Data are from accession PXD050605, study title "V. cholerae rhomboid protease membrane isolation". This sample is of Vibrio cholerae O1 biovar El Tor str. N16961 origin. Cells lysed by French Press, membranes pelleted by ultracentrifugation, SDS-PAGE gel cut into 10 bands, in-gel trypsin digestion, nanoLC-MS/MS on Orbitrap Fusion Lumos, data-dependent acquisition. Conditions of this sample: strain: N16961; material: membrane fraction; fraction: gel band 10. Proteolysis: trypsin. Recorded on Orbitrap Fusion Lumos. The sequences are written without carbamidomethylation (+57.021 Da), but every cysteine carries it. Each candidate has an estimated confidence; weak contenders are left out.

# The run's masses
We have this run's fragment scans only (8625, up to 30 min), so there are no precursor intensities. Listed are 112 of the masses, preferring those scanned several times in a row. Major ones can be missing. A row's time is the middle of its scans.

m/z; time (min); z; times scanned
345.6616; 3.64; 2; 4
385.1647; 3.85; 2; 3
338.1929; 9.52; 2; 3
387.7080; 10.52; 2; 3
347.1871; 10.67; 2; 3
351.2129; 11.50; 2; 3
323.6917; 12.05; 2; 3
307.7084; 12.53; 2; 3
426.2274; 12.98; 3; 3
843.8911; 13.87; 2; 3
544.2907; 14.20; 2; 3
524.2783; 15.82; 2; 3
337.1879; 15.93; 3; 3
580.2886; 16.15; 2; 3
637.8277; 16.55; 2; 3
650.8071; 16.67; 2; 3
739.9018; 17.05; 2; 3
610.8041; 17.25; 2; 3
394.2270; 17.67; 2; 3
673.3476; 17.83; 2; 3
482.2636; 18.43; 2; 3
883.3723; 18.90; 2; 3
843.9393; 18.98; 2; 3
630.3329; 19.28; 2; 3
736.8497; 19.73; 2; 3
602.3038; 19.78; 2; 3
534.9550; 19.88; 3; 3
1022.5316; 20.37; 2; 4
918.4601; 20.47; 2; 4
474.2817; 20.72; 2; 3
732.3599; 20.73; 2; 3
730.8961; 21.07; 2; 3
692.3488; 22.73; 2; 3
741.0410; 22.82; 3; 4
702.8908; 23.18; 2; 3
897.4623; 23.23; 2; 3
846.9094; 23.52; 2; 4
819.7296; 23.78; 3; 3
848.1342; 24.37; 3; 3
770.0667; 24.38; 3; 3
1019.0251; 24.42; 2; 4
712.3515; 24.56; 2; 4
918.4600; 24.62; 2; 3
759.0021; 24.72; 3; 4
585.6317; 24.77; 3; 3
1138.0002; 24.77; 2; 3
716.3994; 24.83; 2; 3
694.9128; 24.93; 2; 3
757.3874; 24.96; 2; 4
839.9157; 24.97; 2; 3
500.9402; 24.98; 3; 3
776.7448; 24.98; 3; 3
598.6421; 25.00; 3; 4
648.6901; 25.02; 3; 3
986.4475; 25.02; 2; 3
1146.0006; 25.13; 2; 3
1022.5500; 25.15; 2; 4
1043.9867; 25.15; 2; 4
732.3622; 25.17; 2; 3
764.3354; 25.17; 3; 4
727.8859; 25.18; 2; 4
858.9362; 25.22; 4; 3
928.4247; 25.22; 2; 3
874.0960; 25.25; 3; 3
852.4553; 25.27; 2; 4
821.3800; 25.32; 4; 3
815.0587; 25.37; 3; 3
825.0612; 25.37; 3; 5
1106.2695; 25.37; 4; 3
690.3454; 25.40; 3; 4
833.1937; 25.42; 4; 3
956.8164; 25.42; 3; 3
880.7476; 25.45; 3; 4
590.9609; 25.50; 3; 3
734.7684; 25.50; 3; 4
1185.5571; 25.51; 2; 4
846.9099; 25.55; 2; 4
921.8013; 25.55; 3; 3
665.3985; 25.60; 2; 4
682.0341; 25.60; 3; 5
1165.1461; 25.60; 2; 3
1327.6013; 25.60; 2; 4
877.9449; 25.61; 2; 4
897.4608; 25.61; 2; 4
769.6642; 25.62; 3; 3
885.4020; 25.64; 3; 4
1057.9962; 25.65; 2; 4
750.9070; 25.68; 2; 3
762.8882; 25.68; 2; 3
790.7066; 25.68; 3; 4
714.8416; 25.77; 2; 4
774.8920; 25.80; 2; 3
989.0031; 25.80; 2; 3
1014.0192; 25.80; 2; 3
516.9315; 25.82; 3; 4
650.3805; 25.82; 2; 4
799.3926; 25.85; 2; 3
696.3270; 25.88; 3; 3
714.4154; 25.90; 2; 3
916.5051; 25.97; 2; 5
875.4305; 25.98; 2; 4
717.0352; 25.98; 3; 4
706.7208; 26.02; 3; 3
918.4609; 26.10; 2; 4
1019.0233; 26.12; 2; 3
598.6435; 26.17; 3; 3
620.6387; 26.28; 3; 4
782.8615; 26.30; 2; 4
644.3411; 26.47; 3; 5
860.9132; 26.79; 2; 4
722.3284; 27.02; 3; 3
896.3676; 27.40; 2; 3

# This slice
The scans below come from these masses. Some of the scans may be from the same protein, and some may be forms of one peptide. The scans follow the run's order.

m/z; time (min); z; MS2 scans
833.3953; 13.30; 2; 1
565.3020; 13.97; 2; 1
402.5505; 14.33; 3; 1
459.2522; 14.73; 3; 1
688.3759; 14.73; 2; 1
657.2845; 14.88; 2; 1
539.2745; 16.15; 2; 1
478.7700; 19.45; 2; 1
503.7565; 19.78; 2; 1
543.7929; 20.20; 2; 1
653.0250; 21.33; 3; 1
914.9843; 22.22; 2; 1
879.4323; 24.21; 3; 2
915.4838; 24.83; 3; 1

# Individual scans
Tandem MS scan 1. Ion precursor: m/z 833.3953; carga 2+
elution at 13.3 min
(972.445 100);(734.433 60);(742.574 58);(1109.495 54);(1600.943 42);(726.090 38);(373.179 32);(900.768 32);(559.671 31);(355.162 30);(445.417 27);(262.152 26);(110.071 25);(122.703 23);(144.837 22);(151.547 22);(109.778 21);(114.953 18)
Matched peaks: 972.445 (y9), 1109.495 (y10), 355.162 (b4-H2O), 110.071 (H immonium)
Best match: DGVTIAHPNAENNGEK (60%); alternatively anything else (40%)
Protein: Methyl-accepting chemotaxis protein (VC_2161, Q9KQ43), if the peptide is right

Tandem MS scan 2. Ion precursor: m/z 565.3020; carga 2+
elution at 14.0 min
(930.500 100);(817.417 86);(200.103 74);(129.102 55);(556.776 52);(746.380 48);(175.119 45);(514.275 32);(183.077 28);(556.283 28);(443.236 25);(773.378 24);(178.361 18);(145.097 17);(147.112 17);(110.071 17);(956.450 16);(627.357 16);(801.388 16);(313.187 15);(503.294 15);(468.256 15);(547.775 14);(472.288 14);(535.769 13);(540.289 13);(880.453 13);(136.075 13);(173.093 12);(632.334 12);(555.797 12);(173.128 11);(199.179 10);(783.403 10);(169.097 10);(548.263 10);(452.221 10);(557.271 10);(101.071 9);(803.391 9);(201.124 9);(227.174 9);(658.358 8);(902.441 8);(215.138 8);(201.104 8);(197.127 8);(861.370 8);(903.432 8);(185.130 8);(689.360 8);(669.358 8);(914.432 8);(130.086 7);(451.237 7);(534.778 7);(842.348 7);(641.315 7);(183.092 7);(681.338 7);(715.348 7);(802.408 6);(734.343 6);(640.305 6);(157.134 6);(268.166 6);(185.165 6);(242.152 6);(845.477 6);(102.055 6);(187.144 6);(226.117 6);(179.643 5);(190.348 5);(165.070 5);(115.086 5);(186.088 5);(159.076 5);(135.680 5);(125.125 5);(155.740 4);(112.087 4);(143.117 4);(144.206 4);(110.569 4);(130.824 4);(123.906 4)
Matched peaks: 175.119 (y1), 503.294 (y4), 632.334 (y5), 746.380 (y6), 817.417 (y7), 930.500 (y8), 200.103 (b2), 313.187 (b3), 183.077 (b2-NH3), 101.071 (Q immonium), 102.055 (E immonium), 112.087 (R-NH3 immonium)
Best match: AQLANESLQR (99%)
Protein: Methyl-accepting chemotaxis protein (VC_2161, Q9KQ43)

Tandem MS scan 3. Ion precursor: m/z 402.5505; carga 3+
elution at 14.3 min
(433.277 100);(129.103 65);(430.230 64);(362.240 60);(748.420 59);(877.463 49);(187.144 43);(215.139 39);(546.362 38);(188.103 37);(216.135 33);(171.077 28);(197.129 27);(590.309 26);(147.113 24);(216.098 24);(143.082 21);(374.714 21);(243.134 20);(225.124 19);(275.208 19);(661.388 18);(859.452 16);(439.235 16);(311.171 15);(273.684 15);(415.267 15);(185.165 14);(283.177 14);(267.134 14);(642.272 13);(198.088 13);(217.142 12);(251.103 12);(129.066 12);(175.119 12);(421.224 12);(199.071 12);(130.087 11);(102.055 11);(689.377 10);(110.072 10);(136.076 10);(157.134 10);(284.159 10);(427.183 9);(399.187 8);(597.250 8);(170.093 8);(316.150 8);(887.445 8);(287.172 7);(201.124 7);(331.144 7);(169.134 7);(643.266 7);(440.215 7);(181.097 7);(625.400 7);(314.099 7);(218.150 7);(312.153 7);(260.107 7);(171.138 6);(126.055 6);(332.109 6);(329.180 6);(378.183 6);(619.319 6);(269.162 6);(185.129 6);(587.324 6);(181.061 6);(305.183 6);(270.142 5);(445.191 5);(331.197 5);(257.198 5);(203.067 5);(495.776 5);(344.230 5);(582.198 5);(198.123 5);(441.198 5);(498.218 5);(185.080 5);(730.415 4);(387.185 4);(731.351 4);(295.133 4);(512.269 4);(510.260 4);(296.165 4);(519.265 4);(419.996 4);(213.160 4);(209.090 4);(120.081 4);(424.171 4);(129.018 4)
Matched peaks: 147.113 (y1), 275.208 (y2), 362.240 (y3), 433.277 (y4), 217.142 (y4 2+), 546.362 (y5), 273.684 (y5 2+), 661.388 (y6), 331.197 (y6 2+), 748.420 (y7), 374.714 (y7 2+), 877.463 (y8), 439.235 (y8 2+), 495.776 (y9 2+), 216.098 (b2), 329.180 (b3), 129.103 (y1-H2O), 130.087 (y1-NH3), 257.198 (y2-H2O), 344.230 (y3-H2O), 415.267 (y4-H2O), 730.415 (y7-H2O), 859.452 (y8-H2O), 430.230 (y8-H2O 2+), 198.088 (b2-H2O), 199.071 (b2-NH3), 311.171 (b3-H2O), 312.153 (b3-NH3), 440.215 (b4-H2O), 441.198 (b4-NH3), 642.272 (b6-H2O), 188.103 (a2), 157.134 (int(LA-CO)), 185.129 (int(LA)), 187.144 (int(TI-CO)), 197.129 (int(TI-H2O)), 198.123 (int(SK-H2O)), 203.067 (int(SD)), 215.139 (int(TI)), 216.135 (int(SK)), 225.124 (int(IE-H2O)), 243.134 (int(IE)), 269.162 (int(ASK-H2O)), 287.172 (int(ASK)), 314.099 (int(ESD-H2O)), 316.150 (int(SDL)), 332.109 (int(ESD)), 387.185 (int(SDLA)), 445.191 (int(IESD)), 102.055 (E immonium)
Best match: NTIESDLASKK (99%)
Protein: Methyl-accepting chemotaxis protein (VC_2161, Q9KQ43)

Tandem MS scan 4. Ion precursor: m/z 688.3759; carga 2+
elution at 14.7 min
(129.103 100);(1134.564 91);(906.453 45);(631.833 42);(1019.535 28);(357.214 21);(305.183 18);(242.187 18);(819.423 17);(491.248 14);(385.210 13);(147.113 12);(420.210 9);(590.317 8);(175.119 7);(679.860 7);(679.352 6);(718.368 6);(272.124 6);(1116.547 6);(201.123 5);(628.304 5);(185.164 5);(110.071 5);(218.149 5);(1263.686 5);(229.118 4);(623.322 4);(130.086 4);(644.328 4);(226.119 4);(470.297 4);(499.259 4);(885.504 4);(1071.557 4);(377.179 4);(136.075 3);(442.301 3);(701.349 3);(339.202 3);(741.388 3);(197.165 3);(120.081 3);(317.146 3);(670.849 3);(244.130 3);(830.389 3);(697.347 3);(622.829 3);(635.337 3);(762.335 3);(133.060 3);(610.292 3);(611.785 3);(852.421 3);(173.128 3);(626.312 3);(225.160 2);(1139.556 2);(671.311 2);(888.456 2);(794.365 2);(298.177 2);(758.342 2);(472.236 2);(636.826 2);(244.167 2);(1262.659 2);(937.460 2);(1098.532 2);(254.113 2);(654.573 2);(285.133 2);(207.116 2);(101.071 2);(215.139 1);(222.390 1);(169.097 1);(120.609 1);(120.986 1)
Matched peaks: 147.113 (y1), 218.149 (y2), 305.183 (y3), 420.210 (y4), 491.248 (y5), 590.317 (y6), 718.368 (y7), 819.423 (y8), 906.453 (y9), 1019.535 (y10), 1134.564 (y11), 1262.659 (y12), 631.833 (y12 2+), 242.187 (b2), 357.214 (b3), 470.297 (b4), 885.504 (b8), 1071.557 (b10), 129.103 (y1-H2O), 130.086 (y1-NH3), 201.123 (y2-NH3), 701.349 (y7-NH3), 1116.547 (y11-H2O), 622.829 (y12-H2O 2+), 623.322 (y12-NH3 2+), 225.160 (b2-NH3), 339.202 (b3-H2O), 385.210 (b7-NH3 2+), 442.301 (a4), 679.860 (parent-NH3 2+), 229.118 (int(DL)), 244.130 (int(KD)), 317.146 (int(STQ)), 101.071 (Q immonium)
Best match: IKDLSTQVADSAK (99%)
Protein: Methyl-accepting chemotaxis protein (VC_2161, Q9KQ43)

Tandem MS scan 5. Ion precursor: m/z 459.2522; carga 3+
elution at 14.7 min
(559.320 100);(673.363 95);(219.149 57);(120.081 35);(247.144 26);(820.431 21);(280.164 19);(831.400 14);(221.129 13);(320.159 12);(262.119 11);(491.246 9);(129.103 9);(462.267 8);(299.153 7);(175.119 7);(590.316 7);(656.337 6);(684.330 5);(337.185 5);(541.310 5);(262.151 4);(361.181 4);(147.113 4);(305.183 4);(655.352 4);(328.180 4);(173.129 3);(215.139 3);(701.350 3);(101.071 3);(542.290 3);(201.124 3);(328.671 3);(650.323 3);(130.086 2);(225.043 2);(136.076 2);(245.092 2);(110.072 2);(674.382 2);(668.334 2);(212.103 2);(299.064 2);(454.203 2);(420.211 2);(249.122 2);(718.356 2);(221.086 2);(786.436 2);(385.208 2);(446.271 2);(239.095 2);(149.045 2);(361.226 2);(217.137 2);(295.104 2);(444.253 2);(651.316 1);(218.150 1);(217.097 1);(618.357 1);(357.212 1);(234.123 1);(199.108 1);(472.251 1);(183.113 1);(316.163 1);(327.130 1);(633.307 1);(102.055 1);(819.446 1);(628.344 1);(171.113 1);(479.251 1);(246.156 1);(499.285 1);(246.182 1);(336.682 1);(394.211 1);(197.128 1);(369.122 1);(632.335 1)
The same neutral mass as scan 4, in a different charge state and at about the same time. Shared peaks include scan 4's b3, y1, y2, y3, y4, y5 and y6.
Matched peaks: 147.113 (y1), 218.150 (y2), 305.183 (y3), 420.211 (y4), 491.246 (y5), 590.316 (y6), 357.212 (b3), 786.436 (b7), 129.103 (y1-H2O), 130.086 (y1-NH3), 201.124 (y2-NH3), 701.350 (y7-NH3), 385.208 (b7-NH3 2+), 101.071 (Q immonium)
Best match: IKDLSTQVADSAK (90%)
Protein: Methyl-accepting chemotaxis protein (VC_2161, Q9KQ43)

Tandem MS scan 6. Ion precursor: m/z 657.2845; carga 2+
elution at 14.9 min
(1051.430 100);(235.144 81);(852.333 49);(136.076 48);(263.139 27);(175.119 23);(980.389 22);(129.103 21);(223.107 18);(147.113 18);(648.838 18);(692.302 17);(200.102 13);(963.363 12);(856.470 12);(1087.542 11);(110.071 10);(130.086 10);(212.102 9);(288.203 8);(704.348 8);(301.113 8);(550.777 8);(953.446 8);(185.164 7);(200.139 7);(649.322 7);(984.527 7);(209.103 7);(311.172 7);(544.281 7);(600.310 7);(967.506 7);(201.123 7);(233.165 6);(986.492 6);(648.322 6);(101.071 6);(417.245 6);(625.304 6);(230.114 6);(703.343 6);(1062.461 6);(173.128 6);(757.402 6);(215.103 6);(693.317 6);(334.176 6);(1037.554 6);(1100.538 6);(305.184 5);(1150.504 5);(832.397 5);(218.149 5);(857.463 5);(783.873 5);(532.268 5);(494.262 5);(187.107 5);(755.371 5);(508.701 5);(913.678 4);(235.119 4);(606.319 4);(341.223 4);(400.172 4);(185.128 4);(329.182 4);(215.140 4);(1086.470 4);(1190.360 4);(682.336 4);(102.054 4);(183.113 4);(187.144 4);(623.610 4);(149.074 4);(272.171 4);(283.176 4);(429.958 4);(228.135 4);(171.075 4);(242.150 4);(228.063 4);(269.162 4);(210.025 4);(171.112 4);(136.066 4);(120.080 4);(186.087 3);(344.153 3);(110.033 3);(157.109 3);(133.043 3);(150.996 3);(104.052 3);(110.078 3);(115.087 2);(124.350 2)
Matched peaks: 175.119 (y1), 288.203 (y2), 417.245 (y3), 532.268 (y4), 692.302 (y5), 852.333 (y6), 980.389 (y7), 1051.430 (y8), 1150.504 (y9), 263.139 (b2), 334.176 (b3), 157.109 (y1-H2O), 963.363 (y7-NH3), 235.144 (a2), 171.112 (int(VA)), 200.102 (int(AQ)), 101.071 (Q immonium), 102.054 (E immonium), 133.043 (C(cam) immonium), 136.076 (Y immonium)
Best match: YVAQCCDELR (99%)
Protein: Glutamine amidotransferase type-2 domain-containing protein (VC_2229, Q9KPY3)
Probable second peptide in the scan: GATVQVVMTHAAK, 2+, precursor 656.86. Ions: 147.113 (y1), 218.149 (y2), 230.114 (b3), 329.182 (b4), 757.402 (y7), 856.470 (y8), 984.527 (y9)

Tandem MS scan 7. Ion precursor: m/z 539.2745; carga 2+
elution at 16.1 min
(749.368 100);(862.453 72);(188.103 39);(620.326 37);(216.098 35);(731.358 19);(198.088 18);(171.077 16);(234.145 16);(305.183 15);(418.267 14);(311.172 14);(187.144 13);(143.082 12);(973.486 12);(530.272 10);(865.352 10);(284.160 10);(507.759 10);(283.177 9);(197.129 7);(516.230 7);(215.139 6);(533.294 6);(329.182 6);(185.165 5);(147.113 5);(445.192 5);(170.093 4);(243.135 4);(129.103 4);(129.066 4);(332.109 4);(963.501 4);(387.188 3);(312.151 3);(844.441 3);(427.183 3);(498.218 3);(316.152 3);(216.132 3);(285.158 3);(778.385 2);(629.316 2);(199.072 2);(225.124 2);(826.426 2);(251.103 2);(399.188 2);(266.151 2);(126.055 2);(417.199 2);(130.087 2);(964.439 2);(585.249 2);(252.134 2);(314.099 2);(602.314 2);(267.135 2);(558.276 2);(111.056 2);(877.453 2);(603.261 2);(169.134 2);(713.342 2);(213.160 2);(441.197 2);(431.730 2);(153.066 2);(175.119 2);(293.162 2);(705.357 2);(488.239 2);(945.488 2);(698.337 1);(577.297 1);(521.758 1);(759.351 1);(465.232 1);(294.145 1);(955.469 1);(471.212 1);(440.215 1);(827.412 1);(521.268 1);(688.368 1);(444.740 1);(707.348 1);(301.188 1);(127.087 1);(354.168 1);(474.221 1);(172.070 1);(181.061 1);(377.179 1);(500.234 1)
Against scan 3, this peptide measures about 128.10 Da lighter. The peaks in common include that scan's b2, b3 and y1. Moved by the same mass: that scan's y3 to 234.145 (y2 here), y4 to 305.183 (y3 here), y5 to 418.267 (y4 here), y6 to 533.294 (y5 here), y7 to 620.326 (y6 here).
Matched peaks: 147.113 (y1), 234.145 (y2), 305.183 (y3), 418.267 (y4), 533.294 (y5), 620.326 (y6), 749.368 (y7), 862.453 (y8), 431.730 (y8 2+), 963.501 (y9), 216.098 (b2), 329.182 (b3), 129.103 (y1-H2O), 130.087 (y1-NH3), 216.132 (y2-H2O), 602.314 (y6-H2O), 731.358 (y7-H2O), 844.441 (y8-H2O), 945.488 (y9-H2O), 198.088 (b2-H2O), 199.072 (b2-NH3), 311.172 (b3-H2O), 440.215 (b4-H2O), 441.197 (b4-NH3), 188.103 (a2), 301.188 (a3), 530.272 (parent-H2O 2+), 187.144 (int(TI-CO)), 197.129 (int(TI-H2O)), 215.139 (int(TI)), 225.124 (int(IE-H2O)), 243.135 (int(IE)), 314.099 (int(ESD-H2O)), 316.152 (int(SDL)), 332.109 (int(ESD)), 387.188 (int(SDLA)), 445.192 (int(IESD))
Best match: NTIESDLASK (99%)
Protein: Methyl-accepting chemotaxis protein (VC_2161, Q9KQ43)

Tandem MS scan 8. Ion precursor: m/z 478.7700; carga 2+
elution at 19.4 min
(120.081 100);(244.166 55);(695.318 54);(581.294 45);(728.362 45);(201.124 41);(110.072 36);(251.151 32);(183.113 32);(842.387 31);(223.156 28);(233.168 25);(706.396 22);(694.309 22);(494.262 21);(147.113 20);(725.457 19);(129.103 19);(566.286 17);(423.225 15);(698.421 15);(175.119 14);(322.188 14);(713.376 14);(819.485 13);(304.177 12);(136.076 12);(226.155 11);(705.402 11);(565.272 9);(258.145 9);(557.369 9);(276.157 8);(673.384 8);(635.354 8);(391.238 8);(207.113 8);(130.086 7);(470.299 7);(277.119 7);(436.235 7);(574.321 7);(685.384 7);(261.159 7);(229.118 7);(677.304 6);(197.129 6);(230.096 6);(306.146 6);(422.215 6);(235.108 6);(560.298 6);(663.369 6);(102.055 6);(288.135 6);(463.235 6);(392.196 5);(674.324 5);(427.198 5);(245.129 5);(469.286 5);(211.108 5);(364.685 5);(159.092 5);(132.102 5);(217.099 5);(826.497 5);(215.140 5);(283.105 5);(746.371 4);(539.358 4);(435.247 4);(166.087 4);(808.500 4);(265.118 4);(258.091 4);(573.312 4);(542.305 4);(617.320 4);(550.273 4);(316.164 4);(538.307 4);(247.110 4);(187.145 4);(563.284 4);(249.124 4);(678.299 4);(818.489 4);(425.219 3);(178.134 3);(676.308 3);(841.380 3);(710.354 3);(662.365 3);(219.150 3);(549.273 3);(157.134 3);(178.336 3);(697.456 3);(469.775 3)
Matched peaks: 147.113 (y1), 244.166 (y2), 391.238 (y3), 538.307 (y4), 635.354 (y5), 706.396 (y6), 819.485 (y7), 251.151 (b2), 322.188 (b3), 713.376 (b6), 129.103 (y1-H2O), 130.086 (y1-NH3), 226.155 (y2-H2O), 304.177 (b3-H2O), 223.156 (a2), 685.384 (a6), 469.775 (parent-H2O 2+), 316.164 (int(APF)), 392.196 (int(PFF)), 463.235 (int(APFF)), 110.072 (H immonium), 120.081 (F immonium)
Best match: HLAPFFPK (99%)
Protein: Glycerol-3-phosphate dehydrogenase (VC_A0657, Q9KLT4)

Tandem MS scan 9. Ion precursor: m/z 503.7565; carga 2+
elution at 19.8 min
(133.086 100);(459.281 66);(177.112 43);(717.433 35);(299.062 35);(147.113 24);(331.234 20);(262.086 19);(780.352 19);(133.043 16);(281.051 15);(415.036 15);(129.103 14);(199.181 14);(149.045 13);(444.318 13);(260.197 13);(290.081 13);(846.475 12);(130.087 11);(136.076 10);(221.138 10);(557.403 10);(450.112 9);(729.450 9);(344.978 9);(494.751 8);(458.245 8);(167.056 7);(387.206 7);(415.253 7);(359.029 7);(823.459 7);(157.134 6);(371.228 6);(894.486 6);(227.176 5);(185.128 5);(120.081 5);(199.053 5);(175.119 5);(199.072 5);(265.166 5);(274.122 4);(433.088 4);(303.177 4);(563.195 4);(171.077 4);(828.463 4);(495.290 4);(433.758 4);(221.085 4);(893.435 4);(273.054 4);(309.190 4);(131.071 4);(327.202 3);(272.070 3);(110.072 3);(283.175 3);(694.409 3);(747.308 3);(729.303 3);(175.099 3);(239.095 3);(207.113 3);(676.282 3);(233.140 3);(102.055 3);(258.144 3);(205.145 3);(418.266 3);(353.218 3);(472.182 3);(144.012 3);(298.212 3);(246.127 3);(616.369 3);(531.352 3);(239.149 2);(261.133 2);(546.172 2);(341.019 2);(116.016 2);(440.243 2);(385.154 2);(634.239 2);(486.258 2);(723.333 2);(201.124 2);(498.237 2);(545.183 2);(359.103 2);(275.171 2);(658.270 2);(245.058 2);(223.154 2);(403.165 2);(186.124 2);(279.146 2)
Matched peaks: 147.113 (y1), 260.197 (y2), 331.234 (y3), 444.318 (y4), 557.403 (y5), 717.433 (y6), 846.475 (y7), 290.081 (b2), 450.112 (b3), 563.195 (b4), 676.282 (b5), 129.103 (y1-H2O), 130.087 (y1-NH3), 828.463 (y7-H2O), 272.070 (b2-H2O), 545.183 (b4-H2O), 658.270 (b5-H2O), 729.303 (b6-H2O), 133.043 (a1), 262.086 (a2), 494.751 (parent-H2O 2+), 298.212 (int(LLA)), 385.154 (int(ECL-H2O)), 387.206 (int(CLL)), 403.165 (int(ECL)), 458.245 (int(CLLA)), 102.055 (E immonium)
Best match: CECLLALK (99%)
Protein: Delta 1-pyrroline-5-carboxylate dehydrogenase domain protein (VC_A1072, Q9KKN0)
Probable second peptide in the scan: LAEYISLAK, 2+, precursor 504.29. Ions: 185.128 (b2), 418.266 (y4), 531.352 (y5), 694.409 (y6), 823.459 (y7)

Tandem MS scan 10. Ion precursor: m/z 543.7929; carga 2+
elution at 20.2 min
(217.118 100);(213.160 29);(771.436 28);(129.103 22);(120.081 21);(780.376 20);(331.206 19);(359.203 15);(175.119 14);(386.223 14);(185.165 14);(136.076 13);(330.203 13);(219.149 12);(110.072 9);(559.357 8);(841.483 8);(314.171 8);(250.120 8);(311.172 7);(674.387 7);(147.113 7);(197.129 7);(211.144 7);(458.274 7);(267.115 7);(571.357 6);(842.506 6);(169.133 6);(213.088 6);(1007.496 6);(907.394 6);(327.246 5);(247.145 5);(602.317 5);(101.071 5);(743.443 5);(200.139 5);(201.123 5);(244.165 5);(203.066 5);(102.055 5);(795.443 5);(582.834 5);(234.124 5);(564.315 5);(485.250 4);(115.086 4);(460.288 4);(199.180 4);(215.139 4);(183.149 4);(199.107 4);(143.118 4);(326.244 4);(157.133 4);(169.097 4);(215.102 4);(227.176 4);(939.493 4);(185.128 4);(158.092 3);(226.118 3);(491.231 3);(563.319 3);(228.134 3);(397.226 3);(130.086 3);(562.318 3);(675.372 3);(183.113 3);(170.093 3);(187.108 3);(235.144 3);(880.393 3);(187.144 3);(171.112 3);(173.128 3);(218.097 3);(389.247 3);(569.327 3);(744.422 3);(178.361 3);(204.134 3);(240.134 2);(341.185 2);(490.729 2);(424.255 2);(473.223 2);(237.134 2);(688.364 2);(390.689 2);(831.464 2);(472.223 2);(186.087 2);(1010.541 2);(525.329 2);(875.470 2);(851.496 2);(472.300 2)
Matched peaks: 175.119 (y1), 389.247 (y3), 460.288 (y4), 559.357 (y5), 674.387 (y6), 771.436 (y7), 386.223 (y7 2+), 203.066 (b2), 158.092 (y1-NH3)
Best match: SDLPDVATLR (90%)
Protein: Penicillin-binding protein 1A (mrcA, Q9KNU5)

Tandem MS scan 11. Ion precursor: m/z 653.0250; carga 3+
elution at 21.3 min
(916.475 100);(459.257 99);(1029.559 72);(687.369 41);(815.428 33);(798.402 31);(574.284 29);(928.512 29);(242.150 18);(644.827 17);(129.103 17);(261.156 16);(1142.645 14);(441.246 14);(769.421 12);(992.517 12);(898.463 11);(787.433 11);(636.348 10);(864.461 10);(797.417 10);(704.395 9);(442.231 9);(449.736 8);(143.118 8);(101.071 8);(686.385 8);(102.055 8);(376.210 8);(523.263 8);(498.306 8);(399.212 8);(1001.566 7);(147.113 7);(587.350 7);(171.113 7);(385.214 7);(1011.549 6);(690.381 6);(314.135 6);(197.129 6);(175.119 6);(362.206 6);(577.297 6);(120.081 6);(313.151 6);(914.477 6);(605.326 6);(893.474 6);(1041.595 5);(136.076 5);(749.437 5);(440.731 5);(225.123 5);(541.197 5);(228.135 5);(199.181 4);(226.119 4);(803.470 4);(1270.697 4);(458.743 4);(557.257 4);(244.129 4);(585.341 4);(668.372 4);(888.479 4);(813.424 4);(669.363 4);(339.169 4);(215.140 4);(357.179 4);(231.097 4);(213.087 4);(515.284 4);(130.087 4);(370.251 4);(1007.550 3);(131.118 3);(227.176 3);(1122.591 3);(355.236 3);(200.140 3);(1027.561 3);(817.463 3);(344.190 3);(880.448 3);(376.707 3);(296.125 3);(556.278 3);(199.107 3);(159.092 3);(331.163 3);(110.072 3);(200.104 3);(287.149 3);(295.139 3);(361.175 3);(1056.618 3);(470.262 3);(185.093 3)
Matched peaks: 147.113 (y1), 261.156 (y2), 362.206 (y3), 459.257 (y4), 574.284 (y5), 687.369 (y6), 344.190 (y6 2+), 815.428 (y7), 928.512 (y8), 1041.595 (y9), 636.348 (y11 2+), 498.306 (b5), 585.341 (b6), 686.385 (b7), 787.433 (b8), 916.475 (b9), 458.743 (b9 2+), 1029.559 (b10), 515.284 (b10 2+), 1142.645 (b11), 1270.697 (b12), 129.103 (y1-H2O), 130.087 (y1-NH3), 244.129 (y2-NH3), 441.246 (y4-H2O), 442.231 (y4-NH3), 556.278 (y5-H2O), 557.257 (y5-NH3), 797.417 (y7-H2O), 798.402 (y7-NH3), 399.212 (y7-H2O 2+), 668.372 (b7-H2O), 669.363 (b7-NH3), 769.421 (b8-H2O), 385.214 (b8-H2O 2+), 898.463 (b9-H2O), 449.736 (b9-H2O 2+), 1011.549 (b10-H2O), 888.479 (a9), 1001.566 (a10), 143.118 (int(GL-CO)), 171.113 (int(GL)), 185.093 (int(DP-CO)), 199.107 (int(PT)), 199.181 (int(IL-CO)), 200.104 (int(AQ)), 213.087 (int(DP)), 227.176 (int(IL)), 231.097 (int(TE)), 242.150 (int(LQ)), 295.139 (int(PTN-H2O)), 296.125 (int(DPT-H2O)), 313.151 (int(PTN)), 314.135 (int(DPT)), 355.236 (int(ILQ)), 357.179 (int(QLD)), 470.262 (int(LQLD)), 101.071 (Q immonium), 102.055 (E immonium)
Best match: KGLAQSTTEILQLDPTNK (99%)
Protein: Methyl-accepting chemotaxis protein (VC_2161, Q9KQ43)

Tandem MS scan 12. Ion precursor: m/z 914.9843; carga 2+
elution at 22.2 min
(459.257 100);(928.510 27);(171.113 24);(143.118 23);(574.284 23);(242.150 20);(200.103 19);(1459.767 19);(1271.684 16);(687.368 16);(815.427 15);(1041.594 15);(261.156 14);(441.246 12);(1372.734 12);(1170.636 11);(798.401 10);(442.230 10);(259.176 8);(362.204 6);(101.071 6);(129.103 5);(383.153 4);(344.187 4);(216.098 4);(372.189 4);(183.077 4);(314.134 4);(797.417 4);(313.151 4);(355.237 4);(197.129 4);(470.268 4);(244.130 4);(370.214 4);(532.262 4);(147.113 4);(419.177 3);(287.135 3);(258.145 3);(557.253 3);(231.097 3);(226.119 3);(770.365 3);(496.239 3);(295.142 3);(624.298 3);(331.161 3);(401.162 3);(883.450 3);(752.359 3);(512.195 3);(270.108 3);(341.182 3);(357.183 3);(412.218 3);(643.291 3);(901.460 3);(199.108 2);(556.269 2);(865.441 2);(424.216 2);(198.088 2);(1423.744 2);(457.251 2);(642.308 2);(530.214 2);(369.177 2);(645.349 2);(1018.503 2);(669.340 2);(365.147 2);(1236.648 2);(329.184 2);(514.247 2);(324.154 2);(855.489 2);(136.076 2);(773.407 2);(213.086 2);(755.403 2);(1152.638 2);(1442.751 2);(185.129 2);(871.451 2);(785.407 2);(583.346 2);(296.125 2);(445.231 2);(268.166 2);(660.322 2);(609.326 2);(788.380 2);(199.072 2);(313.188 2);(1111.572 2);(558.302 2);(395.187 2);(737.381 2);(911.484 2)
Against scan 11, this peptide measures about 128.10 Da lighter. Shared peaks include that scan's y2, y3, y4, y5, y6, y7, y8 and y9. Shifted by that mass: that scan's b9 to 788.380 (b8 here), b10 to 901.460 (b9 here).
Matched peaks: 147.113 (y1), 261.156 (y2), 362.204 (y3), 459.257 (y4), 574.284 (y5), 687.368 (y6), 815.427 (y7), 928.510 (y8), 1041.594 (y9), 1170.636 (y10), 1271.684 (y11), 1372.734 (y12), 1459.767 (y13), 171.113 (b2), 242.150 (b3), 788.380 (b8), 901.460 (b9), 129.103 (y1-H2O), 244.130 (y2-NH3), 441.246 (y4-H2O), 442.230 (y4-NH3), 556.269 (y5-H2O), 557.253 (y5-NH3), 797.417 (y7-H2O), 798.401 (y7-NH3), 911.484 (y8-NH3), 1152.638 (y10-H2O), 1442.751 (y13-NH3), 785.407 (y14-H2O 2+), 642.308 (b7-NH3), 770.365 (b8-H2O), 883.450 (b9-H2O), 143.118 (a2), 185.129 (int(LA)), 198.088 (int(QS-H2O)), 199.108 (int(PT)), 200.103 (int(AQ)), 213.086 (int(DP)), 216.098 (int(QS)), 231.097 (int(TE)), 287.135 (int(AQS)), 295.142 (int(PTN-H2O)), 296.125 (int(DPT-H2O)), 313.151 (int(PTN)), 313.188 (int(LAQ)), 314.134 (int(DPT)), 355.237 (int(ILQ)), 419.177 (int(STTE)), 445.231 (int(TTEI)), 101.071 (Q immonium)
Best match: GLAQSTTEILQLDPTNK (99%)
Protein: Methyl-accepting chemotaxis protein (VC_2161, Q9KQ43)

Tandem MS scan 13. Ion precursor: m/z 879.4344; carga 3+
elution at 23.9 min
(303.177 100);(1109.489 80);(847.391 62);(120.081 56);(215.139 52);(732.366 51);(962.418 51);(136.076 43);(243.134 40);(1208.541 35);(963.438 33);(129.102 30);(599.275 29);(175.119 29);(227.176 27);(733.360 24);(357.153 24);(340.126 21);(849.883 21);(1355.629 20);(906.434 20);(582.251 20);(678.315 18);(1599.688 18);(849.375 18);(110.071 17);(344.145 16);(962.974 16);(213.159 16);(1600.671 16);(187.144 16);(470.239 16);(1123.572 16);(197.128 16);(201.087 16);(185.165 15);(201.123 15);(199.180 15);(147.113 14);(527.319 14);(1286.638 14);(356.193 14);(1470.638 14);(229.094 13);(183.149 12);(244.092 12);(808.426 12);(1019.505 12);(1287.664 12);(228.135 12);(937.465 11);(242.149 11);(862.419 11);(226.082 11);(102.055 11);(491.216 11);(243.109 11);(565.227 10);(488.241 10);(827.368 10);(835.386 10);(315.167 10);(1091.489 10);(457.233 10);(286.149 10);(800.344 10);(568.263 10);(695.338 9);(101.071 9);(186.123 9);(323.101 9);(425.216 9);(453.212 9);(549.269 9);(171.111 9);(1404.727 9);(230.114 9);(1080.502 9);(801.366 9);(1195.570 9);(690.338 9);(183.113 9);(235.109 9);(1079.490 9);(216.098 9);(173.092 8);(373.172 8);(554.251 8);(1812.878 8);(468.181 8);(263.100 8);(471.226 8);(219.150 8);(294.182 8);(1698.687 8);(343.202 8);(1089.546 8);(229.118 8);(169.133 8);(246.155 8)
Matched peaks: 175.119 (y1), 303.177 (y2), 732.366 (y6), 847.391 (y7), 962.418 (y8), 1109.489 (y9), 1208.541 (y10), 1355.629 (y11), 678.315 (y11 2+), 1470.638 (y12), 1599.688 (y13), 800.344 (y13 2+), 849.883 (y14 2+), 906.434 (y15 2+), 962.974 (y16 2+), 1019.505 (y17 2+), 243.134 (b2), 471.226 (b4), 599.275 (b5), 286.149 (y2-NH3), 1091.489 (y9-H2O), 453.212 (b4-H2O), 582.251 (b5-NH3), 695.338 (b6-NH3), 808.426 (b7-NH3), 215.139 (a2), 185.165 (int(LV-CO)), 199.180 (int(LI-CO)), 201.123 (int(VE-CO)), 213.159 (int(LV)), 216.098 (int(EN-CO)), 226.082 (int(EN-H2O)), 227.176 (int(LI)), 229.094 (int(NN)), 229.118 (int(VE)), 235.109 (int(DF-CO)), 242.149 (int(QL)), 243.109 (int(NQ)), 244.092 (int(EN)), 263.100 (int(DF)), 315.167 (int(GEK)), 344.145 (int(VED)), 356.193 (int(NQL)), 357.153 (int(NNQ)), 373.172 (int(EKD)), 457.233 (int(LVED)), 470.239 (int(NNQL)), 491.216 (int(VEDF)), 101.071 (Q immonium), 102.055 (E immonium), 120.081 (F immonium)
Best match: IENNQLILVEDFVFDDGEKDQR (99%)
Protein: Lipoprotein (VC_1125, Q9KSY1)

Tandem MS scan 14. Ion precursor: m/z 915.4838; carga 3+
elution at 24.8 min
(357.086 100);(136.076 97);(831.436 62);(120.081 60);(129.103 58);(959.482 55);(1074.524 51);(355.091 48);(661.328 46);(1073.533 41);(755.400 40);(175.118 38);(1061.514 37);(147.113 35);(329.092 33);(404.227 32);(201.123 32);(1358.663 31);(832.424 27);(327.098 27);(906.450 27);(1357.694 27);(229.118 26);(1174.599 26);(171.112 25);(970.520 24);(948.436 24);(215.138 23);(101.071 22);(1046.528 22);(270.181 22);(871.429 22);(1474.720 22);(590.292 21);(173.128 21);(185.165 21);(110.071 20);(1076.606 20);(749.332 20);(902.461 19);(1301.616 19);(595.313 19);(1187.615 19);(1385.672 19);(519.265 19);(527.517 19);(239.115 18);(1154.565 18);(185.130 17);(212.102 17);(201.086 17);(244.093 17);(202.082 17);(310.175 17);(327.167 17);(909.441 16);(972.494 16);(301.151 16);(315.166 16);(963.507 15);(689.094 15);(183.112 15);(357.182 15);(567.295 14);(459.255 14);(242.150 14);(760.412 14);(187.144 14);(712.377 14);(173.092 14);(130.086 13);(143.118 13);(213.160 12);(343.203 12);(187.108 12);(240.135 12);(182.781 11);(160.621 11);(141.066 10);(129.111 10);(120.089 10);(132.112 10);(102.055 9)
Matched peaks: 175.118 (y1), 404.227 (y4), 590.292 (y6), 661.328 (y7), 831.436 (y9), 902.461 (y10), 959.482 (y11), 1073.533 (y12), 1357.694 (y16), 948.436 (b8), 1061.514 (b9), 1174.599 (b10), 242.150 (int(AGI)), 270.181 (int(IVG)), 101.071 (Q immonium), 102.055 (E immonium), 120.081 (F immonium)
Best match: FTQDEVLDLIIVGGGINGAGIAADATGR isolated at M+1 (75%); alternatively FTQDEVLDLIIVGGGIN(deam)GAGIAADATGR (15%)
Either deamidation, or the instrument picked a heavier isotope.
Protein: Glycerol-3-phosphate dehydrogenase (VC_A0657, Q9KLT4)

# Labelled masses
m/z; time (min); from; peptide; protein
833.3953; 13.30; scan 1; DGVTIAHPNAENNGEK (uncertain); Methyl-accepting chemotaxis protein (Q9KQ43), if the peptide is right
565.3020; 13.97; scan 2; AQLANESLQR; Methyl-accepting chemotaxis protein (Q9KQ43)
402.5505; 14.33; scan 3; NTIESDLASKK; Methyl-accepting chemotaxis protein (Q9KQ43)
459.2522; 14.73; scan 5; IKDLSTQVADSAK; Methyl-accepting chemotaxis protein (Q9KQ43)
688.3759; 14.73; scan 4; IKDLSTQVADSAK; Methyl-accepting chemotaxis protein (Q9KQ43)
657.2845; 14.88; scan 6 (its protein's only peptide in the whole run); YVAQCCDELR; Glutamine amidotransferase type-2 domain-containing protein (Q9KPY3) (rests on one peptide)
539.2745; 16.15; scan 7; NTIESDLASK; Methyl-accepting chemotaxis protein (Q9KQ43)
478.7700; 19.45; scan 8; HLAPFFPK; Glycerol-3-phosphate dehydrogenase (Q9KLT4)
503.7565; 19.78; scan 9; CECLLALK; Delta 1-pyrroline-5-carboxylate dehydrogenase domain protein (Q9KKN0)
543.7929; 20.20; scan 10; SDLPDVATLR; mrcA
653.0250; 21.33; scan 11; KGLAQSTTEILQLDPTNK; Methyl-accepting chemotaxis protein (Q9KQ43)
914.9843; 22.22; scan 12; GLAQSTTEILQLDPTNK; Methyl-accepting chemotaxis protein (Q9KQ43)
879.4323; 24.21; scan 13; IENNQLILVEDFVFDDGEKDQR; Lipoprotein (Q9KSY1)
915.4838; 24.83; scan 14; FTQDEVLDLIIVGGGINGAGIAADATGR isolated at M+1 (uncertain); Glycerol-3-phosphate dehydrogenase (Q9KLT4)

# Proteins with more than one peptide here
- Scans 2, 3, 4, 5, 7, 11 and 12: 6 peptides of Methyl-accepting chemotaxis protein (VC_2161, Q9KQ43). These scans cover residues 51-78, 541-550 and 586-598 of its 623 residues. Scan 1 may belong here too.
- Scans 8 and 14: 2 peptides of Glycerol-3-phosphate dehydrogenase (VC_A0657, Q9KLT4). These scans cover residues 8-35 and 378-385 of its 512 residues.